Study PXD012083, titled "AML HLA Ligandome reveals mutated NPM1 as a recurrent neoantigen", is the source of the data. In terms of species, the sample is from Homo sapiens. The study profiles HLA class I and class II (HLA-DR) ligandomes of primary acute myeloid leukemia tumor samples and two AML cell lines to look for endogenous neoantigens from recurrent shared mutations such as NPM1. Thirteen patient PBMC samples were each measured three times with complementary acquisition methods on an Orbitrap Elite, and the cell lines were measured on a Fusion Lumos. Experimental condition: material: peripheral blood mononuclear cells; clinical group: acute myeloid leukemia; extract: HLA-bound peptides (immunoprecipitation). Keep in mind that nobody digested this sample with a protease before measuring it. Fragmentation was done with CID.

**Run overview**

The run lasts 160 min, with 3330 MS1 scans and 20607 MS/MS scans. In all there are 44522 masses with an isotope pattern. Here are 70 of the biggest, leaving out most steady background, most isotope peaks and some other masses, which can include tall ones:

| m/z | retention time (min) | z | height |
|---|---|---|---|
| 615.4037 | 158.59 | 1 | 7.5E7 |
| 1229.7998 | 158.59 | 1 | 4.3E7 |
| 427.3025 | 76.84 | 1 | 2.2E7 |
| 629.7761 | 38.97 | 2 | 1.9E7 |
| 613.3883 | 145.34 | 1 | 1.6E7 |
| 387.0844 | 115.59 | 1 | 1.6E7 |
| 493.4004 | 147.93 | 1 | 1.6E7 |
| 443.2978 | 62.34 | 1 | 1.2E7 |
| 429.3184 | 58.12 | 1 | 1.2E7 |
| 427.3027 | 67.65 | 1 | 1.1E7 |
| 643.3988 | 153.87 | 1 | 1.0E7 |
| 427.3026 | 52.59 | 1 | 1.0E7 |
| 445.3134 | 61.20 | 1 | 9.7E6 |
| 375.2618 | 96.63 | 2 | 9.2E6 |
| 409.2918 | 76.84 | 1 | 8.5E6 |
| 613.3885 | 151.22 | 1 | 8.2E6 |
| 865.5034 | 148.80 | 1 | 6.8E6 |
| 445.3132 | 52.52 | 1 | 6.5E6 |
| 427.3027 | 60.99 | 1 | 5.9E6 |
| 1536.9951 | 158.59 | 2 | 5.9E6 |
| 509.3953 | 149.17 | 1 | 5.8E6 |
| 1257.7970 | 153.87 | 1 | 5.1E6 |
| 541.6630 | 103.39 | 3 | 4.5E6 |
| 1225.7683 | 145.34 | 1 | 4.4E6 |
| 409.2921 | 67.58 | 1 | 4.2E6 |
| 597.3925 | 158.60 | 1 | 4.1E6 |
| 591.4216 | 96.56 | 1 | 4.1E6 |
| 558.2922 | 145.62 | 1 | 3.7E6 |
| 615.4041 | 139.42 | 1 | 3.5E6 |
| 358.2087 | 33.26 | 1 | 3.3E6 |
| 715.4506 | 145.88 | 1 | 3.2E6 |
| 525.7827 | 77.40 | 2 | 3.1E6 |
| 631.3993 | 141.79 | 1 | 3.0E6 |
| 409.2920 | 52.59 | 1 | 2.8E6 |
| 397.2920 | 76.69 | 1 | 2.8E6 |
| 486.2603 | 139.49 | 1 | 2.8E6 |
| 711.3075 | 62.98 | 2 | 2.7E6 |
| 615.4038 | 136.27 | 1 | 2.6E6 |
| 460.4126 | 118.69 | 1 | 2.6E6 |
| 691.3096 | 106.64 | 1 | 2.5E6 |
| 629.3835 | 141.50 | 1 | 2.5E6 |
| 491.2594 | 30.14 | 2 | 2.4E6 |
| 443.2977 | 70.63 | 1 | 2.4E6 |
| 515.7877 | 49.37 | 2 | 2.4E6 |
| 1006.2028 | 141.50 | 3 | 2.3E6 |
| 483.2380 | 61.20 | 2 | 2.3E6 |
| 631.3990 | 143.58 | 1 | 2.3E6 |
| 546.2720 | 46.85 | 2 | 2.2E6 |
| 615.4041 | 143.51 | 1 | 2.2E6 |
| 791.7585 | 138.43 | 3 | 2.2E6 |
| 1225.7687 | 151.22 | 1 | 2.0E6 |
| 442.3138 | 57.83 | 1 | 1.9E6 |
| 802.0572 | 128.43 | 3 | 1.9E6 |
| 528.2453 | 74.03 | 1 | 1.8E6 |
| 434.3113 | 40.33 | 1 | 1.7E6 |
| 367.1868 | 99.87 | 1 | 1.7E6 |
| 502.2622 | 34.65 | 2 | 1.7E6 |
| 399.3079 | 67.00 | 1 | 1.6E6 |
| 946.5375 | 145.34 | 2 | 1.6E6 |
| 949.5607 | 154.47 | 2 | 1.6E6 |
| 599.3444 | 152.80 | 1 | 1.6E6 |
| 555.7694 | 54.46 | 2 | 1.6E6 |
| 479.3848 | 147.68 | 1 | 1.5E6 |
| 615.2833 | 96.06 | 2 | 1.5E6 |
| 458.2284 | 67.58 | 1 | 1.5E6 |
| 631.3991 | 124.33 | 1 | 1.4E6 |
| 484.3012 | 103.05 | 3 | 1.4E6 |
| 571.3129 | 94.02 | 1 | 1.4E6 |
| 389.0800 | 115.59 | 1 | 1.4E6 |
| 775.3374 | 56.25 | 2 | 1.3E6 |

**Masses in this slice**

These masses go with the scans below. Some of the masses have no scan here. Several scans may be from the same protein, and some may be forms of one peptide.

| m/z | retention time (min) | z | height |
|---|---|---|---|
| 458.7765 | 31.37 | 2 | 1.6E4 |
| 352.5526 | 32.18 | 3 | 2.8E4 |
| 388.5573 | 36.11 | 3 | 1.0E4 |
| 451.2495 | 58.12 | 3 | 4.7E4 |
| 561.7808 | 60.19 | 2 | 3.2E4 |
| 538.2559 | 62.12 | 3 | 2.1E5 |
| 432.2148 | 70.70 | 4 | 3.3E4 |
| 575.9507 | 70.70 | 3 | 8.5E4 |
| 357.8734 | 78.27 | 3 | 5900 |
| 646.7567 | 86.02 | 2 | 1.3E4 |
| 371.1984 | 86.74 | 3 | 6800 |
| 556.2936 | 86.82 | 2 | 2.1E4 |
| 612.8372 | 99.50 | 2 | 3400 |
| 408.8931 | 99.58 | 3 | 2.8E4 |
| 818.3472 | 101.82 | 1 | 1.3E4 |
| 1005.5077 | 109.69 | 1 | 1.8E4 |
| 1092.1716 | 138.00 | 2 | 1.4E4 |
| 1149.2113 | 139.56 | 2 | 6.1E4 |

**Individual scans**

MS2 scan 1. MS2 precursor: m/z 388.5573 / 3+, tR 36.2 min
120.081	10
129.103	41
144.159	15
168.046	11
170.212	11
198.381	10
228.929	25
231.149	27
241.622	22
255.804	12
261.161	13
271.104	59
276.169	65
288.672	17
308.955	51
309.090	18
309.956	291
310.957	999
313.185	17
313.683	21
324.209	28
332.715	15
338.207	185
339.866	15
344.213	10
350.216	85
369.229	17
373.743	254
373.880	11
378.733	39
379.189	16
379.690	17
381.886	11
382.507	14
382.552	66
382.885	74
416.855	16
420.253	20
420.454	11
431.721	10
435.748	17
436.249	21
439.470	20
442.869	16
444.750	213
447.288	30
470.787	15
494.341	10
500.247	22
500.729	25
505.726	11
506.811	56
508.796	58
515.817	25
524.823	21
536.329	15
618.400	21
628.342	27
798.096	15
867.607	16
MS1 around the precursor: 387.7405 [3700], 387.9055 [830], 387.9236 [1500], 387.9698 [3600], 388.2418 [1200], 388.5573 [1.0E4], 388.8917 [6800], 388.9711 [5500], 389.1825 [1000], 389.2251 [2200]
Candidates, best first: {"FKIFKTKHD": "99%"}
Explained peaks: 120.081 [imm F]; 241.622 [y4-H2O++]; 271.104 [y2]; 276.169 [b2]; 332.715 [b5++]; 379.690 [y6-NH3++]; 382.552 [parent-H2O+++]; 382.885 [parent-NH3+++]; 435.748 [y7-H2O++]; 444.750 [y7++]; 447.288 [b7++]; 500.247 [y4]; 506.811 [b8-H2O++]; 508.796 [y8++]; 515.817 [b8++]; 536.329 [b4]; 628.342 [y5]

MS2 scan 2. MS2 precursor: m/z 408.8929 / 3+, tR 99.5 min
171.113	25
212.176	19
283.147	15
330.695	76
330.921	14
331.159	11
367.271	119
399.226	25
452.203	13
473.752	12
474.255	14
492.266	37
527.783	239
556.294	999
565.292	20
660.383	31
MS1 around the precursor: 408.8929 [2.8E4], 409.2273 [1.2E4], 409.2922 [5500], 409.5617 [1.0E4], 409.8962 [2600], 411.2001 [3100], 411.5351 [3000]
Candidates, best first: {"IGAWHPARVAF": "99%"}
Explained peaks: 171.113 [b2]; 283.147 [b5++]; 330.695 [y6++]; 399.226 [y7++]; 452.203 [int. GAWH]; 492.266 [y8++]; 527.783 [y9++]; 556.294 [y10++]; 565.292 [b5]; 660.383 [y6]

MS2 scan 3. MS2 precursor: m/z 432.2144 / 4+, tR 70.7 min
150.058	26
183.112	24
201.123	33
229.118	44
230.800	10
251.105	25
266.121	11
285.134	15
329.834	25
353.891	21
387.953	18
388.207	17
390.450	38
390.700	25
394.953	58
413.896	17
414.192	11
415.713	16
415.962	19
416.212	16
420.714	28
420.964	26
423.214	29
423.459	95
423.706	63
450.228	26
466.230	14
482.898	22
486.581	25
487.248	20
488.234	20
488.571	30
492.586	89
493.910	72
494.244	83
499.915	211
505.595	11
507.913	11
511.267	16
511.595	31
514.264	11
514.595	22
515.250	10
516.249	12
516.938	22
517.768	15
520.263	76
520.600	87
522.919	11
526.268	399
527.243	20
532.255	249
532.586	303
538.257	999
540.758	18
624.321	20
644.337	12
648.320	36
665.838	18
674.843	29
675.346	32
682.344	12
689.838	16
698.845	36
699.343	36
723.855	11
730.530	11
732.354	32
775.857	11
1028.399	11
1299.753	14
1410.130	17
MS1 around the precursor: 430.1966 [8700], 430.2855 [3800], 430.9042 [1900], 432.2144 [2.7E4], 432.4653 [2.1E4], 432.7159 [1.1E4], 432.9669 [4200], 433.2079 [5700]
Candidates, best first: {"IDTTSKFGHGRFQTM": "99%"}
Explained peaks: 150.058 [y1]; 201.123 [a2]; 229.118 [b2]; 251.105 [y2]; 329.834 [b9+++]; 388.207 [b7-H2O++]; 466.230 [y12+++]; 492.586 [b13+++]; 494.244 [b9++]; 499.915 [y13+++]; 526.268 [b14+++]; 538.257 [y14+++]; 540.758 [y9++]; 648.320 [y11++]; 665.838 [b12-NH3++]; 682.344 [y5]; 689.838 [y12-H2O++]; 698.845 [y12++]; 699.343 [y12++ M+1]

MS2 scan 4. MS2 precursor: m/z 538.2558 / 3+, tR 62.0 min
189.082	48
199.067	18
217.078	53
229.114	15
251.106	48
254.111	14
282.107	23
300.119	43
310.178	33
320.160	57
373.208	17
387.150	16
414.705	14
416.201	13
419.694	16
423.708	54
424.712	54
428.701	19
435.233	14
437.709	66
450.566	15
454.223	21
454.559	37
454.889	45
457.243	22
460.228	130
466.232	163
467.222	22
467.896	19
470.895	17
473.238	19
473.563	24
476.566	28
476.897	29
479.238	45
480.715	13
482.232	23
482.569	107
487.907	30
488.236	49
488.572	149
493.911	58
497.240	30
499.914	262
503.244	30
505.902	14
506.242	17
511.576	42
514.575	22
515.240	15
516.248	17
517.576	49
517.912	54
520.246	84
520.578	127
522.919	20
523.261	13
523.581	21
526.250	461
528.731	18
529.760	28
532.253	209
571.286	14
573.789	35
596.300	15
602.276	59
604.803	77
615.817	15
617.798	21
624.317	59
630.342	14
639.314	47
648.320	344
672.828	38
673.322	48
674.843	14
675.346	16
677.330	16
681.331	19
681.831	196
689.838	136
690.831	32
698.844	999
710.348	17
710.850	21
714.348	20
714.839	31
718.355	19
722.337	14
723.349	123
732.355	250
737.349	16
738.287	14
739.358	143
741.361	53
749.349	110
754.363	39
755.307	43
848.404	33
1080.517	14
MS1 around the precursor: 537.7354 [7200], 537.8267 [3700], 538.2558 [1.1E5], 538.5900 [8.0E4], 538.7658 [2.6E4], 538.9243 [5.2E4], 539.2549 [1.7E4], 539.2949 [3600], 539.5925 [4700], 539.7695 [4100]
Against scan 3, this peptide measures about 113.08 Da lighter. The peaks in common include scan 3's y2, y11++, y12++, y12+++ and y13+++. Moved by the same mass, divided by the ion's charge: scan 3's b9++ to 437.709 (b8++ here).
Candidates, best first: {"DTTSKFGHGRFQTM": "99%"}
Explained peaks: 251.106 [y2]; 300.119 [b3-H2O]; 387.150 [b4-H2O]; 428.701 [b8-H2O++]; 437.709 [b8++]; 466.232 [y12+++]; 467.222 [y8++]; 499.914 [y13+++]; 532.253 [parent-H2O+++]; 604.803 [y10++]; 617.798 [b11++]; 639.314 [y11-H2O++]; 648.320 [y11++]; 672.828 [b12-H2O++]; 673.322 [b12-NH3++]; 681.831 [b12++]; 689.838 [y12-H2O++]; 698.844 [y12++]; 723.349 [b13-H2O++]; 732.355 [b13++]; 737.349 [b7]; 739.358 [y6]

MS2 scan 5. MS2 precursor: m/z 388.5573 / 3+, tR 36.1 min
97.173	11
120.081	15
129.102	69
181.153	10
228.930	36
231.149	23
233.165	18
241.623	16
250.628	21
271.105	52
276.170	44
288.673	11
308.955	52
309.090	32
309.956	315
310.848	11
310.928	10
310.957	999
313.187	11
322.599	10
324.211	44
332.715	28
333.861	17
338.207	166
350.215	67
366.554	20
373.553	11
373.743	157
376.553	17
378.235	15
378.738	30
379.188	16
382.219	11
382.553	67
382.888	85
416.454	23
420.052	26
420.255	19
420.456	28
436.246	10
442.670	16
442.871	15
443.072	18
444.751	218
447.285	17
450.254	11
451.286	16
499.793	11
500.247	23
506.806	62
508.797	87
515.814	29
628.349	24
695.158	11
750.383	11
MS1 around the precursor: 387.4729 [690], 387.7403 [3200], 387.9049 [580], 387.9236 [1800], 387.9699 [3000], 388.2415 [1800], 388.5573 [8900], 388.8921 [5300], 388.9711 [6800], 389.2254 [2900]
Same precursor as scan 1 and at about the same time. The peaks in common include scan 1's b5++, b7++, b8++, y2, y4, y5, y7++ and y8++.
Candidates, best first: {"FKIFKTKHD": "99%"}
Explained peaks: 120.081 [imm F]; 241.623 [y4-H2O++]; 250.628 [y4++]; 271.105 [y2]; 276.170 [b2]; 332.715 [b5++]; 382.553 [parent-H2O+++]; 382.888 [parent-H2O+++ M+1]; 444.751 [y7++]; 447.285 [b7++]; 499.793 [y8-H2O++]; 500.247 [y4]; 506.806 [b8-H2O++]; 508.797 [y8++]; 515.814 [b8++]; 628.349 [y5]

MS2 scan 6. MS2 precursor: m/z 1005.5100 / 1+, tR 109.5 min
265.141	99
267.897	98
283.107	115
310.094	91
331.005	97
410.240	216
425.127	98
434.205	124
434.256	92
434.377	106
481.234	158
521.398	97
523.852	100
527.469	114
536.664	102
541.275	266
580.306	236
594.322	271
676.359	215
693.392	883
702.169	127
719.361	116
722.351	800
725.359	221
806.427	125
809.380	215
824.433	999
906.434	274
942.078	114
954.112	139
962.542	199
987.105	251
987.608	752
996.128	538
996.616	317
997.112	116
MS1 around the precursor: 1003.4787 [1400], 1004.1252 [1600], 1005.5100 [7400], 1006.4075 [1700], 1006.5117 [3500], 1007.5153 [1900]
Candidates, best first: {"VPSPAQIMY": "99%"}
Explained peaks: 410.240 [int. PAQI]; 541.275 [int. PAQIM]; 580.306 [b6]; 594.322 [int. PSPAQI]; 676.359 [b7-NH3]; 693.392 [b7]; 722.351 [y6]; 806.427 [b8-H2O]; 809.380 [y7]; 824.433 [b8]; 906.434 [y8]

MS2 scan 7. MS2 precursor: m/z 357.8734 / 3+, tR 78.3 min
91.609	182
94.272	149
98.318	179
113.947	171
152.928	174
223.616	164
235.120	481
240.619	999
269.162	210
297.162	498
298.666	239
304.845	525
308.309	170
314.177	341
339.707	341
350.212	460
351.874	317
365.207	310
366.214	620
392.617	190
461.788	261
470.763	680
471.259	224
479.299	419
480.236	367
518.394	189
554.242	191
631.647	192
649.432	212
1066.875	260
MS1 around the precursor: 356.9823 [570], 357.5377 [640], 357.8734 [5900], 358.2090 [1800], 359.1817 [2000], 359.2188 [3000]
Candidates, best first: {"ARHDLLPHL": "99%"}
Explained peaks: 235.120 [int. PH]; 240.619 [b4++]; 269.162 [y2]; 297.162 [b5++]; 351.874 [parent-H2O+++]; 365.207 [b3]; 366.214 [y3]; 470.763 [b8++]; 479.299 [y4]; 480.236 [b4]

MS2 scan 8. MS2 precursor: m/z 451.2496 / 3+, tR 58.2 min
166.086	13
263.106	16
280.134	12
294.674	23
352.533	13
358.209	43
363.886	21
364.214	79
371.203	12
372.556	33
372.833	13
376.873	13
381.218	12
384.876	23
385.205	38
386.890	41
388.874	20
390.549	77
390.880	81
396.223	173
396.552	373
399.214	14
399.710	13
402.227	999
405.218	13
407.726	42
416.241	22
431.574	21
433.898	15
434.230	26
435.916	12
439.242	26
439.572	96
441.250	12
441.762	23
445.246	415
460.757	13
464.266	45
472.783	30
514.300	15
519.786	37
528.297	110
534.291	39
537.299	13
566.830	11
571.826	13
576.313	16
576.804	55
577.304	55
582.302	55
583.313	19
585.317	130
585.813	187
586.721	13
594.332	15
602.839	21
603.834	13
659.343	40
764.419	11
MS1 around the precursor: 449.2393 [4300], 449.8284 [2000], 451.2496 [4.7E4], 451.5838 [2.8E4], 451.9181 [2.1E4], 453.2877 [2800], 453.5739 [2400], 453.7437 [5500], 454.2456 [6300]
Candidates, best first: {"QRFRSRLQNF": "99%"}
Explained peaks: 166.086 [y1]; 263.106 [y2-NH3]; 280.134 [y2]; 294.674 [b4++]; 407.726 [b6-NH3++]; 416.241 [b6++]; 445.246 [parent-H2O+++]; 460.757 [y7++]; 464.266 [b7-NH3++]; 472.783 [b7++]; 528.297 [b8-NH3++]; 534.291 [y8++]; 585.317 [b9-NH3++]; 603.834 [y9-NH3++]; 764.419 [y6]

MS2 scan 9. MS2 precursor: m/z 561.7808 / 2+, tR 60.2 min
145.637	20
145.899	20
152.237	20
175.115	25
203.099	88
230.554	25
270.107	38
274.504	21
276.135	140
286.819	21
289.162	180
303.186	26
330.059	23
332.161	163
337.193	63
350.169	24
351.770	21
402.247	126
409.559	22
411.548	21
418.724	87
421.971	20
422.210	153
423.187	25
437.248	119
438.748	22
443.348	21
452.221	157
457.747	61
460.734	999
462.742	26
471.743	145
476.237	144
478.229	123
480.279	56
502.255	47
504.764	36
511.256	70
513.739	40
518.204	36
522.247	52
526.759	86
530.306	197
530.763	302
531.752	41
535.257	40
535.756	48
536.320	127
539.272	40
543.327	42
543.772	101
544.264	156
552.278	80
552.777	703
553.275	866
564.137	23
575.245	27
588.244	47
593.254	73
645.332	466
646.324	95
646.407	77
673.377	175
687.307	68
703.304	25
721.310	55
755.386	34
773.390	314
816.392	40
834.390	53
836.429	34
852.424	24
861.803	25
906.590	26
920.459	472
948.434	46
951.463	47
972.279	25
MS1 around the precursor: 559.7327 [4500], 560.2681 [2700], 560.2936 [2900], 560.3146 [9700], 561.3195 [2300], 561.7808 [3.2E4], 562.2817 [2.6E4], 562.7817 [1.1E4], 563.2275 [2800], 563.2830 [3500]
Candidates, best first: {"TTFQDQLNR": "99%"}
Explained peaks: 203.099 [b2]; 276.135 [int. FQ]; 289.162 [y2]; 332.161 [b3-H2O]; 350.169 [b3]; 402.247 [y3]; 452.221 [y7-NH3++]; 460.734 [y7++]; 478.229 [b4]; 502.255 [y8-H2O++]; 511.256 [y8++]; 530.306 [y4]; 552.777 [parent-H2O++]; 553.275 [parent-NH3++]; 575.245 [b5-H2O]; 593.254 [b5]; 645.332 [y5]; 703.304 [b6-H2O]; 721.310 [b6]; 755.386 [y6-H2O]; 773.390 [y6]; 816.392 [b7-H2O]; 834.390 [b7]; 920.459 [y7]; 948.434 [b8]
Probable co-eluting peptide: ATDYHVRVY (2+), giving 437.248 [y3]; 536.320 [y4]; 588.244 [b5]; 673.377 [y5]; 687.307 [b6]; 951.463 [y7]

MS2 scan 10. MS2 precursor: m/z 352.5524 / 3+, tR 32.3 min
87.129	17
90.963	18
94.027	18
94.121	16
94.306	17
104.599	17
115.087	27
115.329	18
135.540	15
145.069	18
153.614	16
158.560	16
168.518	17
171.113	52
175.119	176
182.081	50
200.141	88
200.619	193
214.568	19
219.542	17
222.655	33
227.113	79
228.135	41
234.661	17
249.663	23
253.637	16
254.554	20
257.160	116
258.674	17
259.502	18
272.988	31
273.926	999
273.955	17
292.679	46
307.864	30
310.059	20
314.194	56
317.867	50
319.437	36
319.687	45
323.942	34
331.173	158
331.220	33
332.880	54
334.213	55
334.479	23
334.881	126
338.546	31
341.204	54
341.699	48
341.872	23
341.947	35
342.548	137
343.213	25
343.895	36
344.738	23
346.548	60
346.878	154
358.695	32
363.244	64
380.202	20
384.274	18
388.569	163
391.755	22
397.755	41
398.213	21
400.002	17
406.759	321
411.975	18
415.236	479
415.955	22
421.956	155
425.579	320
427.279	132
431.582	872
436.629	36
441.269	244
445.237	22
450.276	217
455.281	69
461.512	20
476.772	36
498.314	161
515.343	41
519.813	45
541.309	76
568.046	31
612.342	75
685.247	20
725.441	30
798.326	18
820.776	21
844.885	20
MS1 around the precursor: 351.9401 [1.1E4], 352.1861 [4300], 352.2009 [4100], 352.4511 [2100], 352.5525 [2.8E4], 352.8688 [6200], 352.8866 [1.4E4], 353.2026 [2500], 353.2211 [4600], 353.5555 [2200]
Candidates, best first: {"SRSPLAIRR": "99%"}
Explained peaks: 175.119 [y1]; 222.655 [y3++]; 227.113 [b2-NH3]; 249.663 [y4-NH3++]; 314.194 [y2-NH3]; 331.173 [b3]; 331.220 [y2]; 346.548 [parent-H2O+++]; 346.878 [parent-NH3+++]; 363.244 [y6++]; 397.755 [y7-H2O++]; 406.759 [y7++]; 427.279 [y3-NH3]; 441.269 [b8++]; 498.314 [y4-NH3]; 515.343 [y4]; 541.309 [b5]; 612.342 [b6]; 725.441 [b7]

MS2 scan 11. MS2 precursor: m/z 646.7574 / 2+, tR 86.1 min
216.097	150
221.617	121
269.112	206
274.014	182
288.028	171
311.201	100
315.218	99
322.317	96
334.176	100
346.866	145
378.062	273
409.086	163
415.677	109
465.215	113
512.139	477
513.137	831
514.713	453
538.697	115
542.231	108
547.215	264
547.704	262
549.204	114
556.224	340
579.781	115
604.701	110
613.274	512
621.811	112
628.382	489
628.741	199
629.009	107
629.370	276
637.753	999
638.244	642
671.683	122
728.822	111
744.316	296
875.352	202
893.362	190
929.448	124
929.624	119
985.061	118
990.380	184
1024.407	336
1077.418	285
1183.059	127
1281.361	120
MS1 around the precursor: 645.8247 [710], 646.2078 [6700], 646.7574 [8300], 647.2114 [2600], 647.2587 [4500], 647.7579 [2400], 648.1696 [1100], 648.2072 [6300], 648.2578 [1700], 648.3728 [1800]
Candidates, best first: {"NTSDMMGRMSY": "99%"}
Explained peaks: 216.097 [b2]; 269.112 [y2]; 547.215 [b10-H2O++]; 547.704 [b10-NH3++]; 549.204 [b5]; 556.224 [b10++]; 613.274 [y5]; 637.753 [parent-H2O++]; 638.244 [parent-NH3++]; 744.316 [y6]; 875.352 [y7]; 893.362 [b8]; 990.380 [y8]; 1024.407 [b9]; 1077.418 [y9]

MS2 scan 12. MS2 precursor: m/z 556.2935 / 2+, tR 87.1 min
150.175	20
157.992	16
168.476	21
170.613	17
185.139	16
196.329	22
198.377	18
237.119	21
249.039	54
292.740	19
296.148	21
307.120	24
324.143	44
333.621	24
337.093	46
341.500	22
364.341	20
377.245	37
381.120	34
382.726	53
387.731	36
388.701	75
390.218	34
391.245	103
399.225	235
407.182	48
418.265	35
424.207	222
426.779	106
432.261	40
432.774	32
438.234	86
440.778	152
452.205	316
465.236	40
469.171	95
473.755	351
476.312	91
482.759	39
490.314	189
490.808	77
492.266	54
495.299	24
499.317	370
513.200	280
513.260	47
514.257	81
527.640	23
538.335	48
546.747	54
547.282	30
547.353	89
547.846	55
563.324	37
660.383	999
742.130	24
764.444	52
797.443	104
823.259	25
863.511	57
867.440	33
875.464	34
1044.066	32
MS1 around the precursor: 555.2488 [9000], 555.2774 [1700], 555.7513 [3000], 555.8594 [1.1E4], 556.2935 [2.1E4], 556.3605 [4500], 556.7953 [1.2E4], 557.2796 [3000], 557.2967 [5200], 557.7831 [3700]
Against scan 2, the neutral mass is about 113.08 Da lighter. Shared peaks include that scan's y6, y7++ and y8++. Moved by the same mass: scan 2's b5 to 452.205 (b4 here).
Candidates, best first: {"GAWHPARVAF": "99%"}
Explained peaks: 324.143 [int. WH]; 388.701 [b7++]; 399.225 [y7++]; 424.207 [a4]; 438.234 [b8++]; 452.205 [b4]; 465.236 [b9-NH3++]; 473.755 [b9++]; 492.266 [y8++]; 547.282 [parent-H2O++]; 563.324 [y5]; 660.383 [y6]; 797.443 [y7]; 875.464 [b8]

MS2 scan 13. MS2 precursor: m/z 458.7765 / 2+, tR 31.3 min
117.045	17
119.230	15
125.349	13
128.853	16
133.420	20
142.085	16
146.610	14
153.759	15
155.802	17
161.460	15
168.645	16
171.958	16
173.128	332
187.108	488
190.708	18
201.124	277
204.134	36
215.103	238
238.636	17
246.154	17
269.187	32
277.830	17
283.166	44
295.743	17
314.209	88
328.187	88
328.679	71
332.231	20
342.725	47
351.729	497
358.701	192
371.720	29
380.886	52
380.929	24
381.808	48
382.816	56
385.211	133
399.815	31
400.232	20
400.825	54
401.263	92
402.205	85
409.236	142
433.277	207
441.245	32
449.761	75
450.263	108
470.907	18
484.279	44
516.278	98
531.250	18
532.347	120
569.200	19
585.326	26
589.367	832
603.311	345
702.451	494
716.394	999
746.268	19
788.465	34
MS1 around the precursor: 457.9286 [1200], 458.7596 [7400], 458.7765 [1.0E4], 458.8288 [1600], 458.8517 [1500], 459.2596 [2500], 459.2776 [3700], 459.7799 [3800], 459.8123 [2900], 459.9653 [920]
Candidates, best first: {"DVIGVTKGK": "99%"}
Explained peaks: 173.128 [int. VT-CO]; 187.108 [a2]; 201.124 [int. VT]; 204.134 [y2]; 215.103 [b2]; 328.187 [b3]; 332.231 [y3]; 342.725 [y7-H2O++]; 351.729 [y7++]; 385.211 [b4]; 401.263 [y8++]; 433.277 [y4]; 450.263 [parent-NH3++]; 484.279 [b5]; 532.347 [y5]; 585.326 [b6]; 589.367 [y6]; 702.451 [y7]

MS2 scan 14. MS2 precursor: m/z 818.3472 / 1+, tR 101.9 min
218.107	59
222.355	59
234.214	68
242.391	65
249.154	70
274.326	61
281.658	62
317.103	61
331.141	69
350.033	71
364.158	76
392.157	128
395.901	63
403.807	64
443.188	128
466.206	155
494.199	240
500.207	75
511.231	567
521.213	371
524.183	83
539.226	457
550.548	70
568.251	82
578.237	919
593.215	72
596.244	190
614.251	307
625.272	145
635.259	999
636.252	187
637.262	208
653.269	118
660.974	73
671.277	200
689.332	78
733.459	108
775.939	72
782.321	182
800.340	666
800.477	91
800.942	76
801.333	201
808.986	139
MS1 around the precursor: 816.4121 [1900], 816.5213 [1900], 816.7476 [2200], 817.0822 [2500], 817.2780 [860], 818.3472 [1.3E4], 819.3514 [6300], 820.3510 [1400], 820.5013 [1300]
Candidates, best first: {"FGGGGYGGF": "99%"}
Explained peaks: 443.188 [y4]; 500.207 [y5]; 511.231 [a6]; 521.213 [b6-H2O]; 539.226 [b6]; 568.251 [a7]; 578.237 [b7-H2O]; 596.244 [b7]; 614.251 [y7]; 625.272 [a8]; 635.259 [b8-H2O]; 653.269 [b8]; 671.277 [y8]; 800.340 [parent-H2O]; 801.333 [parent-NH3]

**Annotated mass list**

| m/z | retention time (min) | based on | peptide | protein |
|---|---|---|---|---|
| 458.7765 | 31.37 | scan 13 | DVIGVTKGK | RPL3 |
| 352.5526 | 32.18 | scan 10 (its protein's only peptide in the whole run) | SRSPLAIRR | SRRM2 (rests on one peptide) |
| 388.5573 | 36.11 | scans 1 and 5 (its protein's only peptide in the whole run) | FKIFKTKHD | DHRS7 (rests on one peptide) |
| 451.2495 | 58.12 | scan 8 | QRFRSRLQNF | RNF213 |
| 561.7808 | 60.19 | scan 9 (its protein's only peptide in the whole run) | TTFQDQLNR | OAS1 (rests on one peptide) |
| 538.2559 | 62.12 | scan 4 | DTTSKFGHGRFQTM | RPL3 |
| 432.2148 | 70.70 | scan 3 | IDTTSKFGHGRFQTM | RPL3 |
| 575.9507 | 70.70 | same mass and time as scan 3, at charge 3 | IDTTSKFGHGRFQTM | RPL3 |
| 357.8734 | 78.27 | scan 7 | ARHDLLPHL | DEDD2 |
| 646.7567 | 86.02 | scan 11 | NTSDMMGRMSY | ARID1A |
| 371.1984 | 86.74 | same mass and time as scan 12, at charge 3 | GAWHPARVAF | RPL3 |
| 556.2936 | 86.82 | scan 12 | GAWHPARVAF | RPL3 |
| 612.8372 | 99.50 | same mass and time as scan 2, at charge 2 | IGAWHPARVAF | RPL3 |
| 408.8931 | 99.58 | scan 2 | IGAWHPARVAF | RPL3 |
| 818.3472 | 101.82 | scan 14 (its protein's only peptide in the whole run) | FGGGGYGGF | DDX3X (or a close relative) (rests on one peptide) |
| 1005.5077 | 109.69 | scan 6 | VPSPAQIMY | RCC2 |
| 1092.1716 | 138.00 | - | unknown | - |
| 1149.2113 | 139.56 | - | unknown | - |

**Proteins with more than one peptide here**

- Scans 2, 3, 4, 12 and 13: 5 peptides of Large ribosomal subunit protein uL3 (RPL3, P39023). These scans cover residues 218-226, 254-264 and 368-382 of its 403 residues.